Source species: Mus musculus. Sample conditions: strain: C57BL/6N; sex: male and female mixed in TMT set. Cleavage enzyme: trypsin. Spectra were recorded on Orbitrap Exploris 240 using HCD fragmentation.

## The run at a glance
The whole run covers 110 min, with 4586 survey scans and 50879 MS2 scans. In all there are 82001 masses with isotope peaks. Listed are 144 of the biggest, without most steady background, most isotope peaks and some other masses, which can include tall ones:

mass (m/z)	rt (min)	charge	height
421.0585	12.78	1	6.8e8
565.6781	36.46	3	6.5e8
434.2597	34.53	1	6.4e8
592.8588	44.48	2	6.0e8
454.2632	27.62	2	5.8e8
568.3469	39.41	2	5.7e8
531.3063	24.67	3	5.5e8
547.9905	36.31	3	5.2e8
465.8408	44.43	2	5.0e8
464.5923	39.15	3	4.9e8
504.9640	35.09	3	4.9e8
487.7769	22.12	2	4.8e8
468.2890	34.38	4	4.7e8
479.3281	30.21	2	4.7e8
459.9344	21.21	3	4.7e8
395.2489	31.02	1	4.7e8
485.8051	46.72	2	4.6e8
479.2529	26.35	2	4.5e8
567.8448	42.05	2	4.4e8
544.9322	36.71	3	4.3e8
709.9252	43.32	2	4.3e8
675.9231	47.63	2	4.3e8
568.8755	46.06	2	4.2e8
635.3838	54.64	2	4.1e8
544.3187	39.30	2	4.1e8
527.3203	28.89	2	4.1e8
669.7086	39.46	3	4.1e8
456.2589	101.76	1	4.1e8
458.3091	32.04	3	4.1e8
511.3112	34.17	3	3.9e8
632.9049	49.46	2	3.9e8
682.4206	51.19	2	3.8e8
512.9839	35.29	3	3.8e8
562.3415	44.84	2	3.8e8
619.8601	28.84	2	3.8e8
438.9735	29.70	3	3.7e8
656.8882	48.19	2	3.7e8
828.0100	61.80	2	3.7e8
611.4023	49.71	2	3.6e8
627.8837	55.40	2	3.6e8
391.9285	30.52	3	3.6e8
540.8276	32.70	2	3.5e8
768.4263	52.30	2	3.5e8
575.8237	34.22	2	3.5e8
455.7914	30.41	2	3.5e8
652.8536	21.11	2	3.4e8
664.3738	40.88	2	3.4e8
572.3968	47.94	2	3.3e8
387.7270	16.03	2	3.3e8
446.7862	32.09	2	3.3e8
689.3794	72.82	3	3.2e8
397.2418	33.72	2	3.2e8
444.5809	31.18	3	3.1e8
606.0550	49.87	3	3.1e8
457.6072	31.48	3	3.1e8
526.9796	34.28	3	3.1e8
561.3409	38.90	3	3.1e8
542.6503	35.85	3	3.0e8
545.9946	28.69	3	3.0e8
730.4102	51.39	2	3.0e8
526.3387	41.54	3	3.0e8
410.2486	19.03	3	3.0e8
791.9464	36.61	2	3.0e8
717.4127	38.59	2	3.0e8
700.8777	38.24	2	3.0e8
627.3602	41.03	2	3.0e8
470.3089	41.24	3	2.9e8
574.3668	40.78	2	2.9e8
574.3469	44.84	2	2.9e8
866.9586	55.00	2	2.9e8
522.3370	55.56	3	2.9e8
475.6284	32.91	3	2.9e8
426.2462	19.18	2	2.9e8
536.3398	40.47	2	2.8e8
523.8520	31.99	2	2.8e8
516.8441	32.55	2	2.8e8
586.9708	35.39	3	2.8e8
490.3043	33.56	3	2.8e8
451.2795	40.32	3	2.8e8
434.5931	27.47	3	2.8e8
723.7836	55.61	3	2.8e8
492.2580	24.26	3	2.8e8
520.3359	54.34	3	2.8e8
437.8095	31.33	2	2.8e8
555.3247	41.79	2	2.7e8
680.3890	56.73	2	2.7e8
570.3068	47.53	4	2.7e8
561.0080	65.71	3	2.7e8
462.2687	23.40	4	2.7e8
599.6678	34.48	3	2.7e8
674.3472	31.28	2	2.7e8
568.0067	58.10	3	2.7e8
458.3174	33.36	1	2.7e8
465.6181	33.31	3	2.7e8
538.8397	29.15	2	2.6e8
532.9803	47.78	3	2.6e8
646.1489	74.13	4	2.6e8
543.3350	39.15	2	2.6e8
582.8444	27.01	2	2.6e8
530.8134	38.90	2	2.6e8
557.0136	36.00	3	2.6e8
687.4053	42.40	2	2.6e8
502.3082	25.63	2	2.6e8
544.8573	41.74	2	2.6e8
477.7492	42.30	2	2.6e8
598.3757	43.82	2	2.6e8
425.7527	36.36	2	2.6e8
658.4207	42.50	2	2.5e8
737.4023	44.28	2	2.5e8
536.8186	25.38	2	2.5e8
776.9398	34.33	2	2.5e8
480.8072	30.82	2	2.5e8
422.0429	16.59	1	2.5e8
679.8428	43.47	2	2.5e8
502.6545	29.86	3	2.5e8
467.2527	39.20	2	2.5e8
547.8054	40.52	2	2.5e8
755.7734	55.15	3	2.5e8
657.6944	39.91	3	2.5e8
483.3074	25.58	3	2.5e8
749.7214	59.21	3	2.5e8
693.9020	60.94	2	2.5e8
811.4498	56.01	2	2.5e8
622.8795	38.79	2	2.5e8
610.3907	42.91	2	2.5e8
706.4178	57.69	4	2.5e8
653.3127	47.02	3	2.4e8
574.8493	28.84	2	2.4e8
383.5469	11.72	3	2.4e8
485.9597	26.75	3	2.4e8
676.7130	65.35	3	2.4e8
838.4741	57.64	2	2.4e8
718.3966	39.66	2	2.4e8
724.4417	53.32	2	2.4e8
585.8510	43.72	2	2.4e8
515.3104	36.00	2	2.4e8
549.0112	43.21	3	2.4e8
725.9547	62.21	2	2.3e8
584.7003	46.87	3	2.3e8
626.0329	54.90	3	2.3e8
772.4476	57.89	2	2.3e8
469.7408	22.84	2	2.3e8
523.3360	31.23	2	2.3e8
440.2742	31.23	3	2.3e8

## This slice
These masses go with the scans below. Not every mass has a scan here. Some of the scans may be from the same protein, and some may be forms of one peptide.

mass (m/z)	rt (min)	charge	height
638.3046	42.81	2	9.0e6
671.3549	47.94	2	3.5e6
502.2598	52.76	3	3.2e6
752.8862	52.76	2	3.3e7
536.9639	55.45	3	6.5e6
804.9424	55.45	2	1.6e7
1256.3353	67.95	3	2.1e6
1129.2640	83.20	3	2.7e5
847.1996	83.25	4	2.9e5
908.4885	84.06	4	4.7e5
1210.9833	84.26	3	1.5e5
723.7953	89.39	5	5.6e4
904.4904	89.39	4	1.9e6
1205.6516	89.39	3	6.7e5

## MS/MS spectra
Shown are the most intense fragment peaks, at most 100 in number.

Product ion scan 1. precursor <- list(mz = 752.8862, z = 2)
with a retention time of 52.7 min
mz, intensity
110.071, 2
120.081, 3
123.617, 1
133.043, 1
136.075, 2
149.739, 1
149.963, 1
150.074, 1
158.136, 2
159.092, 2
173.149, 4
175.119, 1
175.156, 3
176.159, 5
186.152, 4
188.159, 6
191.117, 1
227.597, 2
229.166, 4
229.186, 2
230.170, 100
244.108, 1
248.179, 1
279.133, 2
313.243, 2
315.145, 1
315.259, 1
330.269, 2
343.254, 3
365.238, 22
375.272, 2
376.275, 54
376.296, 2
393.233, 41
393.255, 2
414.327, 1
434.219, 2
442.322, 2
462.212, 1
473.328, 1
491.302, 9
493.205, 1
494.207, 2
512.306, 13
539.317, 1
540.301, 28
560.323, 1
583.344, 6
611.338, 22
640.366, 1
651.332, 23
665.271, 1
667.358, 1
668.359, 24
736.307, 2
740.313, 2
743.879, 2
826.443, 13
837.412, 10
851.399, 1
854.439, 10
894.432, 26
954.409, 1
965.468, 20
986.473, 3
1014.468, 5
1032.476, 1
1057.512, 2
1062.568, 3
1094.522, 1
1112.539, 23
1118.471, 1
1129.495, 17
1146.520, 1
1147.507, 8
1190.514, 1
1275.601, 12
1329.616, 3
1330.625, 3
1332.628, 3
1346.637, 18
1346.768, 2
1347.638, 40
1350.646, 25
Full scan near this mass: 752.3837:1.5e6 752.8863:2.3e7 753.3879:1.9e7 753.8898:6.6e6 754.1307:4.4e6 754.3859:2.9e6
Peptide call: (tmt)-YFAGWC(cam)DK(tmt)
Reliability: confident
Runners-up: none
From: Cytosolic 10-formyltetrahydrofolate dehydrogenase (Aldh1l1, Q8R0Y6) (or a close relative)
Peak assignments: 230.170 = whole tag | 376.275 = y1 | 393.233 = b1 | 540.301 = b2 | 894.432 = y5 | 668.359 = b4 | 651.332 = y3 | 1112.539 = y7 | 611.338 = b3 | 365.238 = a1 | 965.468 = y6 | 1129.495 = b7 | 512.306 = a2 | 826.443 = a5 | 854.439 = b5 | 837.412 = y4 | 491.302 = y2 | 583.344 = a3 | 1014.468 = b6 | 986.473 = a6 | 120.081 = imm F | 136.075 = imm Y | 743.879 = prec-H2O++ | 159.092 = imm W | 1094.522 = y7-H2O | 244.108 = int GW | 315.145 = int AGW | 640.366 = a4 | 462.212 = int FAGW | 133.043 = imm C(cam)

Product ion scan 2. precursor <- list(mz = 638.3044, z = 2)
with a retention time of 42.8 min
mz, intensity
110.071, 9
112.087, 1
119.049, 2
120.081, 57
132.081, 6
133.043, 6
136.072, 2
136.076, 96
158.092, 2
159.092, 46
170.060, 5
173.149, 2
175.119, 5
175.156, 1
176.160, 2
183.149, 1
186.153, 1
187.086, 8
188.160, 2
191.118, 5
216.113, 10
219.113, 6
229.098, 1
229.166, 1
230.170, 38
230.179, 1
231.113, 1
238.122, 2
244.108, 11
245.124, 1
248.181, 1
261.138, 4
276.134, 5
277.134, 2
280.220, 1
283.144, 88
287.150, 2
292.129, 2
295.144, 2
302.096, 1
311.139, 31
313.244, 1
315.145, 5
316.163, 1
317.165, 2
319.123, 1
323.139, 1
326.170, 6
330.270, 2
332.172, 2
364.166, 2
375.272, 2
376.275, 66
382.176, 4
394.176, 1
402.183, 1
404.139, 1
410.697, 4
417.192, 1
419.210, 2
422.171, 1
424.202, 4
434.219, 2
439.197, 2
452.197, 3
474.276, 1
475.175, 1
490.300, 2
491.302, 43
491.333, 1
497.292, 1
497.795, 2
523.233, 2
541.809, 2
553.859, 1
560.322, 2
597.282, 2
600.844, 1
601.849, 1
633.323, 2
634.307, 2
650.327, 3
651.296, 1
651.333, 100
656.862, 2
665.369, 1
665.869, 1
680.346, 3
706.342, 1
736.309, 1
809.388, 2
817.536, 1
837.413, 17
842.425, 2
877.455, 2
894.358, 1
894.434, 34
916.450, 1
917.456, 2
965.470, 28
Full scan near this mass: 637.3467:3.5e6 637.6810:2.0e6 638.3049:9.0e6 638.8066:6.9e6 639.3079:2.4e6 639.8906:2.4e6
Relative to scan 1, the neutral mass is about 229.16 Da lighter. The peaks in common include scan 1's y1, y2, y3, y4, y5 and y6. Moved by the same mass: that scan's b2 to 311.139, b3 to 382.176, b4 to 439.197.
Peptide call: YFAGWC(cam)DK(tmt)
Reliability: confident
Runners-up: none
From: Cytosolic 10-formyltetrahydrofolate dehydrogenase (Aldh1l1, Q8R0Y6) (or a close relative)
Peak assignments: 651.333 = y3 | 136.076 = imm Y | 283.144 = a2 | 376.275 = y1 | 120.081 = imm F | 159.092 = imm W | 491.302 = y2 | 230.170 = whole tag | 894.434 = y5 | 311.139 = b2 | 965.470 = y6 | 837.413 = y4 | 244.108 = int GW | 216.113 = int GW-CO | 133.043 = imm C(cam) | 219.113 = int FA | 191.118 = int FA-CO | 315.145 = int AGW | 276.134 = int FAG | 410.697 = y4-NH3++ | 382.176 = b3 | 634.307 = y3-NH3 | 633.323 = y3-H2O | 439.197 = b4 | 419.210 = y4++ | 364.166 = b3-H2O | 475.175 = int AGWC(cam) | 404.139 = int GWC(cam) | 474.276 = y2-NH3

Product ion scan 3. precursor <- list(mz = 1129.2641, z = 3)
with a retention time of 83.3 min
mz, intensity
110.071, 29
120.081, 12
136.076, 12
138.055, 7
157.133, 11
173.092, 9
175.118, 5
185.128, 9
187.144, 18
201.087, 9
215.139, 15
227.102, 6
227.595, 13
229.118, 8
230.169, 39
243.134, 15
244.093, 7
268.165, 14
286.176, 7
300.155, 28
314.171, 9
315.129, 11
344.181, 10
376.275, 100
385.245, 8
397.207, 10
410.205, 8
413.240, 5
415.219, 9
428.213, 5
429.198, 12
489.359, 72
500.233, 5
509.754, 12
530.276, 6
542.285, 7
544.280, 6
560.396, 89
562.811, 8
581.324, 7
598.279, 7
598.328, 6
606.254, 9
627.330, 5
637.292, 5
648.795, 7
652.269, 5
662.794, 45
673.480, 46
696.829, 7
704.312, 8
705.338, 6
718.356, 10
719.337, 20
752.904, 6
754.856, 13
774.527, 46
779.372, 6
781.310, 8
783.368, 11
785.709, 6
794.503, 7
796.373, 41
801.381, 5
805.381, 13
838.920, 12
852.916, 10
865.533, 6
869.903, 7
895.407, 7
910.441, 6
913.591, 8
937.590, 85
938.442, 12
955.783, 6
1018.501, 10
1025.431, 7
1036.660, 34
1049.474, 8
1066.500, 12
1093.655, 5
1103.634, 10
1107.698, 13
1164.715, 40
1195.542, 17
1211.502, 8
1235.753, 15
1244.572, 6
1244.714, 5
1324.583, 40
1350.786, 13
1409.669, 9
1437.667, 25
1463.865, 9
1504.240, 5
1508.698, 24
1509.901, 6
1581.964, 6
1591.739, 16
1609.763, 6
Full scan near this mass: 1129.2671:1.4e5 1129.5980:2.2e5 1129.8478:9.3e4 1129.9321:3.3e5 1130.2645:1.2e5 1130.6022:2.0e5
Peptide call: LADLMEQHQEELATIEALDAGAVYTLALK(tmt)
Reliability: confident
Runners-up: none
From: Cytosolic 10-formyltetrahydrofolate dehydrogenase (Aldh1l1, Q8R0Y6)
Peak assignments: 376.275 = y1 | 560.396 = y3 | 937.590 = y6 | 489.359 = y2 | 774.527 = y5 | 673.480 = y4 | 662.794 = b11++ | 796.373 = b14-H2O++ | 1164.715 = y9 | 1324.583 = b11 | 230.169 = whole tag | 1036.660 = y7 | 110.071 = imm H | 300.155 = b3 | 1437.667 = b12 | 1508.698 = b13 | 719.337 = b12++ | 187.144 = int TI-CO | 1195.542 = b10 | 1591.739 = b14-H2O | 243.134 = int EL | 1235.753 = y10 | 215.139 = int TI | 268.165 = int LAT-H2O | 805.381 = b14++ | 754.856 = b13++ | 1107.698 = y8 | 1350.786 = y11 | 1066.500 = b9 | 938.442 = b8 | 136.076 = imm Y | 429.198 = int EALD | 783.368 = b7-H2O | 157.133 = a2 | 315.129 = int DAGA | 344.181 = int TIE | 852.916 = b15-H2O++ | 1018.501 = b18++ | 1463.865 = y12 | 185.128 = b2 | 314.171 = int ELA | 201.087 = int EA | 173.092 = int AT | 1409.669 = a12 | 415.219 = int ELAT | 229.118 = int DL | 1049.474 = b9-NH3 | 385.245 = a4 | 244.093 = int DAG | 286.176 = int LAT | 598.279 = b10++ | 910.441 = a8 | 1609.763 = b14 | 544.280 = b5 | 413.240 = b4 | 801.381 = b7 | 500.233 = int QEEL

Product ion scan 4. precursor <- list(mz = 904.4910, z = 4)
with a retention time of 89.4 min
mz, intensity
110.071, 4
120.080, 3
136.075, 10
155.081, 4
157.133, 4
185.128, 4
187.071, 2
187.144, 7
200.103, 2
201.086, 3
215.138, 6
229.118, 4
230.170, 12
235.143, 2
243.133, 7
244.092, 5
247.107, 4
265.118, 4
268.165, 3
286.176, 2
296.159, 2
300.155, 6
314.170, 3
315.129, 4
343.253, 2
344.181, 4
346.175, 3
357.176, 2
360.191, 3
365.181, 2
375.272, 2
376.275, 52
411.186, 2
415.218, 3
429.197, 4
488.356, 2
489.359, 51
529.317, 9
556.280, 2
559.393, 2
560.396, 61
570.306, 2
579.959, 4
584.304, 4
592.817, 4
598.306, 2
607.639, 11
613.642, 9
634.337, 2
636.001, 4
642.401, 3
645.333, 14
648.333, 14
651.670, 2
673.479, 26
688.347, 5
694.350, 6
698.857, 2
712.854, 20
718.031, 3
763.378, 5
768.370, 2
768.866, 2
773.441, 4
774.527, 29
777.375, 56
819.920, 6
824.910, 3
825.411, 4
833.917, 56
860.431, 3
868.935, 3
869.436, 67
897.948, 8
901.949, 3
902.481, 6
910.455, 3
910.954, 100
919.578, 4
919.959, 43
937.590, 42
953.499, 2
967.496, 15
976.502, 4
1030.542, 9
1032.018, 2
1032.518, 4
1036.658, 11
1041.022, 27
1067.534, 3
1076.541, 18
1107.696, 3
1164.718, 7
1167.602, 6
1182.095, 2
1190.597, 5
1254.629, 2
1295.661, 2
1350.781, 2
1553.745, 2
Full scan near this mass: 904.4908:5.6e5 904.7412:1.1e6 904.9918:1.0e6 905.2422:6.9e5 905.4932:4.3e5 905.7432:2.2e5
Against scan 3, this peptide measures about 229.16 Da heavier. Recurring here: scan 3's y3, y4, y5, y6, y7, y8, y9 and y11. Moved by the same mass: that scan's b3 to 529.317, b4 to 642.401, b5 to 773.441, b7 to 1030.542, b8 to 1167.602.
Peptide call: (tmt)-LADLMEQHQEELATIEALDAGAVYTLALK(tmt)
Reliability: confident
Runners-up: none
From: Cytosolic 10-formyltetrahydrofolate dehydrogenase (Aldh1l1, Q8R0Y6)
Peak assignments: 910.954 = b14-H2O++ | 869.436 = b13++ | 560.396 = y3 | 777.375 = b11++ | 833.917 = b12++ | 376.275 = y1 | 489.359 = y2 | 919.959 = b14++ | 937.590 = y6 | 774.527 = y5 | 1041.022 = b16++ | 673.479 = y4 | 712.854 = b10++ | 1076.541 = b17++ | 967.496 = b15-H2O++ | 648.333 = b9++ | 230.170 = whole tag | 1036.658 = y7 | 136.075 = imm Y | 529.317 = b3 | 1030.542 = b7 | 1164.718 = y9 | 187.144 = int TI-CO | 243.133 = int EL | 300.155 = int ADL | 215.138 = int TI | 902.481 = b6 | 1167.602 = b8 | 244.092 = int DAG | 1190.597 = b19++ | 110.071 = imm H | 429.197 = int EALD | 773.441 = b5 | 315.129 = int DAGA | 1032.518 = b16-NH3++ | 584.304 = b8++ | 825.411 = b12-NH3++ | 229.118 = int DL | 247.107 = int YT-H2O | 919.578 = y6-H2O | 976.502 = b15++ | 157.133 = int LA-CO | 344.181 = int TIE | 185.128 = int LA | 265.118 = int YT | 1067.534 = b17-H2O++ | 268.165 = int LAT-H2O | 642.401 = b4 | 201.086 = int EA | 860.431 = b13-H2O++ | 314.170 = int ELA | 1107.696 = y8 | 415.218 = int ELAT | 824.910 = b12-H2O++ | 768.866 = b11-NH3++ | 1350.781 = y11 | 200.103 = int AGA | 1553.745 = b11 | 1032.018 = b16-H2O++ | 1295.661 = b9 | 1254.629 = b21++ | 768.370 = b11-H2O++ | 286.176 = int LAT | 343.253 = b1 | 187.071 = int AD | 357.176 = int LDAG | 296.159 = int ELA-H2O

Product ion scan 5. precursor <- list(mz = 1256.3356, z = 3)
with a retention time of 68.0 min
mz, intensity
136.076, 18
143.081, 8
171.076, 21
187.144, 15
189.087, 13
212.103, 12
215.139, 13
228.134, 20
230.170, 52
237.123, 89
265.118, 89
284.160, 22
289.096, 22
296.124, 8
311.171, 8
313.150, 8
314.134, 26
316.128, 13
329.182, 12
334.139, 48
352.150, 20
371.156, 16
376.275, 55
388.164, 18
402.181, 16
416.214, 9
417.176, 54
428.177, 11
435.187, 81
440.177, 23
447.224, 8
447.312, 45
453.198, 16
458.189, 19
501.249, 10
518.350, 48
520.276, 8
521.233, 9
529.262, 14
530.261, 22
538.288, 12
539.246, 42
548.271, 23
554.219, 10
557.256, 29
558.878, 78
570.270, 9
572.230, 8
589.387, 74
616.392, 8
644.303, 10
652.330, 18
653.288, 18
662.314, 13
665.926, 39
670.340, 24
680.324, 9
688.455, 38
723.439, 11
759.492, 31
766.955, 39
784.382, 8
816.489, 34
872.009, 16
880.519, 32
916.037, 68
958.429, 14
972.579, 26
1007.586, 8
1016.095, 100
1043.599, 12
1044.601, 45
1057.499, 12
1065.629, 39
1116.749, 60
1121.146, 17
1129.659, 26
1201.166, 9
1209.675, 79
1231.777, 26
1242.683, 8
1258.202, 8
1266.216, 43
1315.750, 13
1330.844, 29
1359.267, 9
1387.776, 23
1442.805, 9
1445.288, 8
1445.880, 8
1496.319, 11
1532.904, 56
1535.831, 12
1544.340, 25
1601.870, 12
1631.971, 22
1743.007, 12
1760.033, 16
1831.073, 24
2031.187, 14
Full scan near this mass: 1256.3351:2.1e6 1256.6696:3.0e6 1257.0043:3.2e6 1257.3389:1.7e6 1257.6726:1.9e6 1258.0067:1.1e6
Peptide call: TYSTINPTDGSVIC(cam)QVSLAQVSDVDK(tmt)AVAAAK(tmt)
Reliability: confident
Runners-up: none
From: Cytosolic 10-formyltetrahydrofolate dehydrogenase (Aldh1l1, Q8R0Y6)
Peak assignments: 1016.095 = y16++ | 265.118 = b2 | 237.123 = a2 | 435.187 = b4-H2O | 1209.675 = y19++ | 558.878 = y7++ | 589.387 = y4 | 916.037 = y14++ | 1116.749 = y7 | 1532.904 = y11 | 376.275 = y1 | 230.170 = whole tag | 334.139 = b3-H2O | 518.350 = y3 | 447.312 = y2 | 1266.216 = y20++ | 766.955 = y11++ | 665.926 = y9++ | 1065.629 = y17++ | 688.455 = y5 | 816.489 = y12++ | 880.519 = y13++ | 759.492 = y6 | 1330.844 = y9 | 557.256 = int PTDGSV | 972.579 = y15++ | 1231.777 = y8 | 314.134 = int PTD | 1129.659 = y18++ | 1544.340 = y26++ | 1831.073 = y14 | 548.271 = b5-H2O | 1387.776 = y23++ | 289.096 = int C(cam)Q | 1631.971 = y12 | 171.076 = int ST-H2O | 228.134 = int IN | 352.150 = b3 | 458.189 = int PTDGS | 388.164 = int C(cam)QV | 136.076 = imm Y | 652.330 = a6 | 1121.146 = y18-NH3++ | 1760.033 = y13 | 402.181 = int IC(cam)Q | 371.156 = int PTDG | 453.198 = b4 | 872.009 = y13-NH3++ | 187.144 = int TI-CO | 2031.187 = y16 | 662.314 = b6-H2O | 1315.750 = y21++ | 215.139 = int TI | 189.087 = int ST | 1535.831 = y26-NH3++ | 329.182 = int TIN | 1743.007 = y13-NH3 | 212.103 = int NP | 428.177 = int NPTD | 723.439 = y10++ | 501.249 = int VIC(cam)Q | 416.214 = int STIN | 1201.166 = y19-NH3++ | 1359.267 = y22++ | 680.324 = b6 | 1445.880 = y10 | 1445.288 = y24++ | 1007.586 = y16-NH3++ | 143.081 = int AA | 313.150 = int NPT | 616.392 = y8++ | 296.124 = int PTD-H2O | 311.171 = int TIN-H2O

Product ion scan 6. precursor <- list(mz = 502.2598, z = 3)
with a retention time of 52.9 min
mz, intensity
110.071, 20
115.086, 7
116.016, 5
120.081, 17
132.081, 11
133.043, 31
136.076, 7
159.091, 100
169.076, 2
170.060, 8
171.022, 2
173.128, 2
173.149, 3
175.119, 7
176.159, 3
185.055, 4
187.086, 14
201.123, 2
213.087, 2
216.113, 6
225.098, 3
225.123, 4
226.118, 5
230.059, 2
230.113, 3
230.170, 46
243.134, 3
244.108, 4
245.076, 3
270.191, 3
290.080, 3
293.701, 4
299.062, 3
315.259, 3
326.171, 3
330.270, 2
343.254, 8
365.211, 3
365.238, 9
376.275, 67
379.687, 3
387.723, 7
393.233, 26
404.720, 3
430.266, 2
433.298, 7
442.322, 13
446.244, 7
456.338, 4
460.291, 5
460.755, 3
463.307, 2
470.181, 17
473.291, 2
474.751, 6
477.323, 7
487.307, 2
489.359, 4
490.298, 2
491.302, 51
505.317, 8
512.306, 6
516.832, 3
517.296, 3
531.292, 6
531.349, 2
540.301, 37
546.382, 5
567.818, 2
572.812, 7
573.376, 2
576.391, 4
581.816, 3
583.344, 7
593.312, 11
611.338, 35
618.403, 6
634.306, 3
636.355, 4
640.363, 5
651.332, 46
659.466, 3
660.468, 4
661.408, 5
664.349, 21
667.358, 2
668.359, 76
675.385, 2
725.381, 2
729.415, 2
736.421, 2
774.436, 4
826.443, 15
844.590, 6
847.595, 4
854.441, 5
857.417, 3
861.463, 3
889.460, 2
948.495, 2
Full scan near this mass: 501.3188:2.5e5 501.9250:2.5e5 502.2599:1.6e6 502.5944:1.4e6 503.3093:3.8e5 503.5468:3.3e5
The same neutral mass as scan 1, in a different charge state and at about the same time. Recurring here: that scan's b1, b2, b3, b4, b5, y1, y2 and y3.
Peptide call: (tmt)-YFAGWC(cam)DK(tmt)
Reliability: confident
Runners-up: none
From: Cytosolic 10-formyltetrahydrofolate dehydrogenase (Aldh1l1, Q8R0Y6) (or a close relative)
Peak assignments: 159.091 = imm W | 668.359 = b4 | 376.275 = y1 | 491.302 = y2 | 230.170 = whole tag | 651.332 = y3 | 540.301 = b2 | 611.338 = b3 | 133.043 = imm C(cam) | 393.233 = b1 | 120.081 = imm F | 826.443 = a5 | 365.238 = a1 | 583.344 = a3 | 136.076 = imm Y | 216.113 = int GW-CO | 512.306 = a2 | 640.363 = a4 | 854.441 = b5 | 244.108 = int GW | 326.171 = y3++ | 634.306 = y3-NH3 | 473.291 = y2-H2O

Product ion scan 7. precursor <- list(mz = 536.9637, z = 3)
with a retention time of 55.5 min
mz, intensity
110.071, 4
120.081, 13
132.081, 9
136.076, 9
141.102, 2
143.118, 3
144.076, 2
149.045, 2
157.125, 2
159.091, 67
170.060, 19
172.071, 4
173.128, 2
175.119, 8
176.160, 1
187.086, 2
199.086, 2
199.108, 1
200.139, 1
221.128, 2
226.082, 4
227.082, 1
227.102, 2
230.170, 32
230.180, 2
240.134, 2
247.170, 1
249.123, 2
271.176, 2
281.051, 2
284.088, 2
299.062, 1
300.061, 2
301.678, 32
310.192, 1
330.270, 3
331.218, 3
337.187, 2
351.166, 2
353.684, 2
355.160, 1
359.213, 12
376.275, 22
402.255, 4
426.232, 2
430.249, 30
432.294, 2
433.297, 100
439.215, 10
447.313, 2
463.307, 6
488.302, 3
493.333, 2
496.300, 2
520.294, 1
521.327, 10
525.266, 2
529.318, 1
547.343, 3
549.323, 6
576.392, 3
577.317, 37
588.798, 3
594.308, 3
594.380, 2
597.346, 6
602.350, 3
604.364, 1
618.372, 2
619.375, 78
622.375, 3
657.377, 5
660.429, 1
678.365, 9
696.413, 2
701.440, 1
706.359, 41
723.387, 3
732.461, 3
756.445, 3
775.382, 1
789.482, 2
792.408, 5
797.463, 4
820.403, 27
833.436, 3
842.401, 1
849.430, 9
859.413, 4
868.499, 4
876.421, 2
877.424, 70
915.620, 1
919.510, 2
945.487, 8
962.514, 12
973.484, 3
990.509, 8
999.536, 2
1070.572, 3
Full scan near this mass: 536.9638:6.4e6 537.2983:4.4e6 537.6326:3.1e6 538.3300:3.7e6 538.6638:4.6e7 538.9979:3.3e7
Peptide call: (tmt)-EAFENGLWGK(tmt)
Reliability: confident
Runners-up: none
From: Cytosolic 10-formyltetrahydrofolate dehydrogenase (Aldh1l1, Q8R0Y6)
Peak assignments: 433.297 = y2 | 619.375 = y3 | 877.424 = b6 | 159.091 = imm W | 706.359 = b4 | 577.317 = b3 | 230.170 = whole tag | 301.678 = y3-NH3++ | 430.249 = b2 | 820.403 = b5 | 376.275 = y1 | 120.081 = imm F | 962.514 = a7 | 359.213 = b1 | 678.365 = a4 | 849.430 = a6 | 990.509 = b7 | 549.323 = a3 | 792.408 = a5 | 172.071 = int NG | 402.255 = a2 | 859.413 = b6-H2O | 602.350 = y3-NH3 | 732.461 = y4 | 331.218 = a1 | 973.484 = b7-NH3 | 144.076 = int NG-CO | 789.482 = y5 | 310.192 = y3++

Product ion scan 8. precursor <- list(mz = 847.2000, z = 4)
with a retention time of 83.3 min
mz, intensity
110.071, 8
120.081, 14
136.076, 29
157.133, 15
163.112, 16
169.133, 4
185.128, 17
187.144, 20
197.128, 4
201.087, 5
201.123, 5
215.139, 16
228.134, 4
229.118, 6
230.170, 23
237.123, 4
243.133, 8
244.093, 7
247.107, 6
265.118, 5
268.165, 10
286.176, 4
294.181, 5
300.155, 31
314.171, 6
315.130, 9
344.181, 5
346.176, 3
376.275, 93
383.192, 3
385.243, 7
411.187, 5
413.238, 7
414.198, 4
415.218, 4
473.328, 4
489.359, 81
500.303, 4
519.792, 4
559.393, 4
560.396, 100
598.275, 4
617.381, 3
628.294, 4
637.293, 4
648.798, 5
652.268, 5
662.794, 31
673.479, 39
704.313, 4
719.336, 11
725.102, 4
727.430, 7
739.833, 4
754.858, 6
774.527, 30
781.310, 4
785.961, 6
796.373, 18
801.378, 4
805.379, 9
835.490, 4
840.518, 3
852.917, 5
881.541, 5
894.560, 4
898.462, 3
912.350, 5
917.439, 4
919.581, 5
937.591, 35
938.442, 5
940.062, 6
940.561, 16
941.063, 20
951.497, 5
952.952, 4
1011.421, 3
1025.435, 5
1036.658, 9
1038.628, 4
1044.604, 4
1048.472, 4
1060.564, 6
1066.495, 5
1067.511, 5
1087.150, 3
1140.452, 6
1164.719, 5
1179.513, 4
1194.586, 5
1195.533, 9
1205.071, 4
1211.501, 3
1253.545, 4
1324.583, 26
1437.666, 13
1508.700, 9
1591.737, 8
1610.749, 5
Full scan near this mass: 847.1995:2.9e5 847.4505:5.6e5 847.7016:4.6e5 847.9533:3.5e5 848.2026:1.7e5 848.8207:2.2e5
Same neutral mass as scan 3, at another charge and at about the same time. Recurring here: that scan's y1, y2, y3, y4, y5, y6, y7 and y9.
Peptide call: LADLMEQHQEELATIEALDAGAVYTLALK(tmt)
Reliability: confident
Runners-up: none
From: Cytosolic 10-formyltetrahydrofolate dehydrogenase (Aldh1l1, Q8R0Y6)
Peak assignments: 560.396 = y3 | 376.275 = y1 | 489.359 = y2 | 673.479 = y4 | 937.591 = y6 | 662.794 = b11++ | 300.155 = b3 | 774.527 = y5 | 136.076 = imm Y | 1324.583 = b11 | 230.170 = whole tag | 187.144 = int TI-CO | 796.373 = b14-H2O++ | 185.128 = b2 | 215.139 = int TI | 157.133 = a2 | 1437.666 = b12 | 719.336 = b12++ | 268.165 = int LAT-H2O | 1508.700 = b13 | 1036.658 = y7 | 805.379 = b14++ | 1195.533 = b10 | 315.130 = int DAGA | 1591.737 = b14-H2O | 243.133 = int EL | 110.071 = imm H | 385.243 = a4 | 244.093 = int DAG | 413.238 = b4 | 247.107 = int YT-H2O | 314.171 = int ELA | 754.858 = b13++ | 229.118 = int DL | 1164.719 = y9 | 938.442 = b8 | 1067.511 = b19-NH3++ | 919.581 = y6-H2O | 344.181 = int TIE | 852.917 = b15-H2O++ | 201.087 = int EA | 1066.495 = b9 | 265.118 = int YT | 201.123 = int DL-CO | 598.275 = b10++ | 917.439 = b16-H2O++ | 197.128 = int TI-H2O | 415.218 = int ELAT | 952.952 = b17-H2O++ | 228.134 = int GAV | 237.123 = int YT-CO | 286.176 = int LAT | 801.378 = b7

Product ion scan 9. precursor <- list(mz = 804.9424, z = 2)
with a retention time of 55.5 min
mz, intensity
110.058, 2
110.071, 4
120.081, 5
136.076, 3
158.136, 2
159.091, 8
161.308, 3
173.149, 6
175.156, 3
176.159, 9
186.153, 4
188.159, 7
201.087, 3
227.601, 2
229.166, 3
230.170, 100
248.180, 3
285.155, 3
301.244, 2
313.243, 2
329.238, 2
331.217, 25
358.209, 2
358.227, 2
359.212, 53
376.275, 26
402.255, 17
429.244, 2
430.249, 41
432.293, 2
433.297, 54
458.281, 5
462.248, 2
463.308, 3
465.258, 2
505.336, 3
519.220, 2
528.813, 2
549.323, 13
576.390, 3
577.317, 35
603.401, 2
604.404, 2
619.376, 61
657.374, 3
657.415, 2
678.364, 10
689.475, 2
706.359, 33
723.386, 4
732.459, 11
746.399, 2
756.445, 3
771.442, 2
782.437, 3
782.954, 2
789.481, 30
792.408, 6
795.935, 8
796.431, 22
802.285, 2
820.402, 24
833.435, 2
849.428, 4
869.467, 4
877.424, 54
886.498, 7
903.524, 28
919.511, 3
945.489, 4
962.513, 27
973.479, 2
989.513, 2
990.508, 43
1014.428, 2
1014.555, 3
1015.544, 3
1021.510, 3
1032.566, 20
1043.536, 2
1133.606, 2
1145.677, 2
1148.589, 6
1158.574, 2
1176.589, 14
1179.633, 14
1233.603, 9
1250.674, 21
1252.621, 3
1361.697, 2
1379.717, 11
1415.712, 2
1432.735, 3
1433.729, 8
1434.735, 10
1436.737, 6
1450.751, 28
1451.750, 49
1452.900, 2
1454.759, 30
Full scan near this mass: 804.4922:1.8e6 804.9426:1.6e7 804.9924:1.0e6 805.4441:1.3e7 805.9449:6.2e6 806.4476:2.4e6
Same neutral mass as scan 7, at another charge and at about the same time. Shared peaks include that scan's b5, b6, b7, y1, y2, y3, y4 and y5.
Peptide call: (tmt)-EAFENGLWGK(tmt)
Reliability: confident
Runners-up: none
From: Cytosolic 10-formyltetrahydrofolate dehydrogenase (Aldh1l1, Q8R0Y6)
Peak assignments: 230.170 = whole tag | 619.376 = y3 | 877.424 = b6 | 433.297 = y2 | 359.212 = b1 | 990.508 = b7 | 430.249 = b2 | 577.317 = b3 | 706.359 = b4 | 789.481 = y5 | 903.524 = y6 | 962.513 = a7 | 376.275 = y1 | 331.217 = a1 | 820.402 = b5 | 796.431 = prec-NH3++ | 1250.674 = y9 | 1032.566 = y7 | 402.255 = a2 | 1176.589 = b8 | 1179.633 = y8 | 549.323 = a3 | 732.459 = y4 | 678.364 = a4 | 1233.603 = b9 | 795.935 = prec-H2O++ | 159.091 = imm W | 886.498 = y6-NH3 | 792.408 = a5 | 1148.589 = a8 | 120.081 = imm F | 849.428 = a6 | 1014.555 = y7-H2O | 1015.544 = y7-NH3 | 285.155 = int NGL | 973.479 = b7-NH3 | 1158.574 = b8-H2O

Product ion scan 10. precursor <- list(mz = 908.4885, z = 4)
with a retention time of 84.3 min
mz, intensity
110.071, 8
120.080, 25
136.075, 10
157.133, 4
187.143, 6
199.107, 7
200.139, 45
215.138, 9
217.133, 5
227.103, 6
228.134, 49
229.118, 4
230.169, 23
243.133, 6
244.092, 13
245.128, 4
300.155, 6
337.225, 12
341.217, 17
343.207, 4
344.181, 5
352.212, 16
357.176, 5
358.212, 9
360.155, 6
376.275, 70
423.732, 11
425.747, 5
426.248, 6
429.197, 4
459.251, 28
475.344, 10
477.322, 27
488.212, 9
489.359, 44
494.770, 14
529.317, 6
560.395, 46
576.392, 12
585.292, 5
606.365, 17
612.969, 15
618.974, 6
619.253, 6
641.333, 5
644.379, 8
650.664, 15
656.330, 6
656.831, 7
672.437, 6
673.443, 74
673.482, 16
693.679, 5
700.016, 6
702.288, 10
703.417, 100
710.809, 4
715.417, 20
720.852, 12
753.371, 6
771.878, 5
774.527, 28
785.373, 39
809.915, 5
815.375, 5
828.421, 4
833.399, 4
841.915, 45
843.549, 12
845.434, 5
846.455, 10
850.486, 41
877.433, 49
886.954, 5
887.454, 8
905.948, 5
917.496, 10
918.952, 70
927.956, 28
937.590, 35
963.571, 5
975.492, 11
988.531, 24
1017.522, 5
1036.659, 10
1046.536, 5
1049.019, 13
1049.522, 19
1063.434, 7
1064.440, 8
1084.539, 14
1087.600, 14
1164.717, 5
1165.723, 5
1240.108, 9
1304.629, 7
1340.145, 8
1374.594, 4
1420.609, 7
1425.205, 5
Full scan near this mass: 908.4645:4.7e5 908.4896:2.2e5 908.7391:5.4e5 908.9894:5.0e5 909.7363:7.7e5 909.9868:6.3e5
Compared with scan 4, this peptide measures about 15.99 Da heavier. The peaks in common include that scan's y1, y2, y3, y4, y5, y6, y7 and y9. Shifted by that mass, divided by the ion's charge: scan 4's b7 to 1046.536, b9++ to 656.330, b10++ to 720.852, b11++ to 785.373, b12++ to 841.915.
Peptide call: (tmt)-LADLM(ox)EQHQEELATIEALDAGAVYTLALK(tmt)
Reliability: confident
Runners-up: none
From: Cytosolic 10-formyltetrahydrofolate dehydrogenase (Aldh1l1, Q8R0Y6)
Peak assignments: 918.952 = b14-H2O++ | 376.275 = y1 | 228.134 = int GAV | 877.433 = b13++ | 560.395 = y3 | 841.915 = b12++ | 489.359 = y2 | 785.373 = b11++ | 937.590 = y6 | 927.956 = b14++ | 774.527 = y5 | 230.169 = whole tag | 1049.522 = b16++ M+1 | 673.482 = y4 | 1084.539 = b17++ | 1087.600 = y19-NH3++ | 244.092 = int DAG | 1049.019 = b16++ | 720.852 = b10++ | 975.492 = b15-H2O++ | 1036.659 = y7 | 136.075 = imm Y | 110.071 = imm H | 656.831 = b9++ M+1 | 529.317 = b3 | 300.155 = int ADL | 656.330 = b9++ | 1165.723 = y9 M+1 | 357.176 = int LDAG | 1046.536 = b7 | 1164.717 = y9 | 344.181 = int TIE | 833.399 = b12-NH3++ | 429.197 = int EALD

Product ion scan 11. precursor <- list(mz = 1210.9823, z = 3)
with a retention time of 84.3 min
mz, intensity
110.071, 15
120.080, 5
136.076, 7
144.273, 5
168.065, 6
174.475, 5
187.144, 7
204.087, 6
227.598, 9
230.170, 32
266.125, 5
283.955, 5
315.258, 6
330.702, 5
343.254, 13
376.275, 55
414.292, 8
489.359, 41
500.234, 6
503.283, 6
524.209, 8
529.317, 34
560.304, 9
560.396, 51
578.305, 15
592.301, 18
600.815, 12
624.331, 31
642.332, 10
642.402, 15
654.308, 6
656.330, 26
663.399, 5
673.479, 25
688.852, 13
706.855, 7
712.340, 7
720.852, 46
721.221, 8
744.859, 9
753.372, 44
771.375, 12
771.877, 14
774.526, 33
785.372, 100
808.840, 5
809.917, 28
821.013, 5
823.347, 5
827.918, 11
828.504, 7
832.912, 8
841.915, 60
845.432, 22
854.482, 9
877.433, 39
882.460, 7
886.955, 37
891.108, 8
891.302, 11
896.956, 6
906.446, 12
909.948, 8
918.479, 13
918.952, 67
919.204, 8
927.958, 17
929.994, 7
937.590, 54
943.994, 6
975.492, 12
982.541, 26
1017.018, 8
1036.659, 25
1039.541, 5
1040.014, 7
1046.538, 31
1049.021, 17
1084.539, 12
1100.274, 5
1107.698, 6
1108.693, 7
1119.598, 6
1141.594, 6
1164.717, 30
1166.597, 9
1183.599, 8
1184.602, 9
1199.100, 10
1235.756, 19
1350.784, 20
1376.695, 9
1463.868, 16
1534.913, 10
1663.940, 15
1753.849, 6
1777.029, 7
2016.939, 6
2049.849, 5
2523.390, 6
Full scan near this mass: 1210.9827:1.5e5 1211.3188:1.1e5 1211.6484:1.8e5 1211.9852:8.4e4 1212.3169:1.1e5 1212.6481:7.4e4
The same neutral mass as scan 10, in a different charge state and at about the same time. Shared peaks include scan 10's y1, y2, y3, y4, y5, y6, y7 and y9.
Peptide call: (tmt)-LADLM(ox)EQHQEELATIEALDAGAVYTLALK(tmt)
Reliability: confident
Runners-up: none
From: Cytosolic 10-formyltetrahydrofolate dehydrogenase (Aldh1l1, Q8R0Y6)
Peak assignments: 785.372 = b11++ | 918.952 = b14-H2O++ | 841.915 = b12++ | 376.275 = y1 | 937.590 = y6 | 560.396 = y3 | 720.852 = b10++ | 489.359 = y2 | 877.433 = b13++ | 529.317 = b3 | 774.526 = y5 | 230.170 = whole tag | 1046.538 = b7 | 1164.717 = y9 | 656.330 = b9++ | 982.541 = b7-CH4SO | 1036.659 = y7 | 673.479 = y4 | 1350.784 = y11 | 1235.756 = y10 | 592.301 = b8++ | 927.958 = b14++ | 1049.021 = b16++ | 1463.868 = y12 | 110.071 = imm H | 1663.940 = y14 | 642.402 = b4 | 918.479 = b6 | 343.254 = b1 | 975.492 = b15-H2O++ | 1084.539 = b17++ | 1534.913 = y13 | 1376.695 = b10-CH4SO | 854.482 = b6-CH4SO | 1184.602 = b8 M+1 | 414.292 = b2 | 1183.599 = b8 | 524.209 = int HQEE | 832.912 = b12-H2O++ | 1108.693 = y8 M+1 | 136.076 = imm Y | 1777.029 = y15 | 1040.014 = b16-H2O++ | 712.340 = b10-NH3++ | 500.234 = int QEEL | 1107.698 = y8 | 1753.849 = b13 | 1119.598 = b8-CH4SO | 315.258 = a1 | 266.125 = int QH

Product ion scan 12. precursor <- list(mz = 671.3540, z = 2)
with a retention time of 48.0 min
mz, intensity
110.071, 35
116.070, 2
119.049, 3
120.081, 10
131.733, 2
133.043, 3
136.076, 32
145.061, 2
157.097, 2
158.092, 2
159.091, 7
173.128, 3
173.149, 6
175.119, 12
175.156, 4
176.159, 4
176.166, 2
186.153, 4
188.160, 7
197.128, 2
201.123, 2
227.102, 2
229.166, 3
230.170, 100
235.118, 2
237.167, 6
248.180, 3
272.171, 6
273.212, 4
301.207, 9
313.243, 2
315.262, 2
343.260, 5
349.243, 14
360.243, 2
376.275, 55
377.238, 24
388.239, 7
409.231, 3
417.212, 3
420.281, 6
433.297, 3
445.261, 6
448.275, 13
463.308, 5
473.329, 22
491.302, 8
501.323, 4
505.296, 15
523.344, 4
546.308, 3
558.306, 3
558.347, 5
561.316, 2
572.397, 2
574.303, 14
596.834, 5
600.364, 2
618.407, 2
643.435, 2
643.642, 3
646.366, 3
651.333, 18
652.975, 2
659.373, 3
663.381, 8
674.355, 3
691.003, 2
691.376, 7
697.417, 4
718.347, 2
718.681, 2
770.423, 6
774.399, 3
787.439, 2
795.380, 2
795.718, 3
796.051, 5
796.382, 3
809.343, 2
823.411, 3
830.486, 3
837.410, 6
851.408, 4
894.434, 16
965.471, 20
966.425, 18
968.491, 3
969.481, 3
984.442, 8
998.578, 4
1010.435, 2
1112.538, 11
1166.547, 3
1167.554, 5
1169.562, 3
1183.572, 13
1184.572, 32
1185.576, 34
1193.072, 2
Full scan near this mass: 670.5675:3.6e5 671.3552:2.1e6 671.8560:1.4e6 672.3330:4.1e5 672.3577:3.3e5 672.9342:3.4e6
Compared with scan 2, this peptide measures about 66.10 Da heavier. Shared peaks include scan 2's y1, y2, y3, y4, y5 and y6. Shifted by that mass: scan 2's b2 to 377.238 (b1 here), b3 to 448.275 (b2 here), b4 to 505.296 (b3 here).
Peptide call: (tmt)-FAGWC(cam)DK(tmt)
Reliability: confident
Runners-up: none
From: Cytosolic 10-formyltetrahydrofolate dehydrogenase (Aldh1l1, Q8R0Y6) (or a close relative)
Peak assignments: 230.170 = whole tag | 376.275 = y1 | 377.238 = b1 | 965.471 = y6 | 651.333 = y3 | 966.425 = b6 | 894.434 = y5 | 505.296 = b3 | 349.243 = a1 | 448.275 = b2 | 120.081 = imm F | 491.302 = y2 | 663.381 = a4 | 691.376 = b4 | 159.091 = imm W | 837.410 = y4 | 420.281 = a2 | 851.408 = b5 | 823.411 = a5 | 133.043 = imm C(cam)

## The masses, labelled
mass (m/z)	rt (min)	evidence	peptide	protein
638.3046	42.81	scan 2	YFAGWC(cam)DK(tmt)	Aldh1l1 (or a close relative)
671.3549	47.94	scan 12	(tmt)-FAGWC(cam)DK(tmt)	Aldh1l1 (or a close relative)
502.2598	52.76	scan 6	(tmt)-YFAGWC(cam)DK(tmt)	Aldh1l1 (or a close relative)
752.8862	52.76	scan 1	(tmt)-YFAGWC(cam)DK(tmt)	Aldh1l1 (or a close relative)
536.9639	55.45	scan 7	(tmt)-EAFENGLWGK(tmt)	Aldh1l1
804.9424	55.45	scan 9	(tmt)-EAFENGLWGK(tmt)	Aldh1l1
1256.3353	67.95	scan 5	TYSTINPTDGSVIC(cam)QVSLAQVSDVDK(tmt)AVAAAK(tmt)	Aldh1l1
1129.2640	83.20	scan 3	LADLMEQHQEELATIEALDAGAVYTLALK(tmt)	Aldh1l1
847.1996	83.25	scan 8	LADLMEQHQEELATIEALDAGAVYTLALK(tmt)	Aldh1l1
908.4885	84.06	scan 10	(tmt)-LADLM(ox)EQHQEELATIEALDAGAVYTLALK(tmt)	Aldh1l1
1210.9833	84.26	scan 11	(tmt)-LADLM(ox)EQHQEELATIEALDAGAVYTLALK(tmt)	Aldh1l1
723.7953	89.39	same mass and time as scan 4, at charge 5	(tmt)-LADLMEQHQEELATIEALDAGAVYTLALK(tmt)	Aldh1l1
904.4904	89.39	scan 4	(tmt)-LADLMEQHQEELATIEALDAGAVYTLALK(tmt)	Aldh1l1
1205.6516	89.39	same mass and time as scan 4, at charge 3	(tmt)-LADLMEQHQEELATIEALDAGAVYTLALK(tmt)	Aldh1l1

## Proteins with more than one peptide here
- Scans 1, 2, 3, 4, 5, 6, 7, 8, 9, 10, 11 and 12: 5 peptides of Cytosolic 10-formyltetrahydrofolate dehydrogenase (Aldh1l1, Q8R0Y6). These scans cover residues 438-479, 492-520 and 532-539 of its 902 residues. 2 of the peptides could also come from a close relative.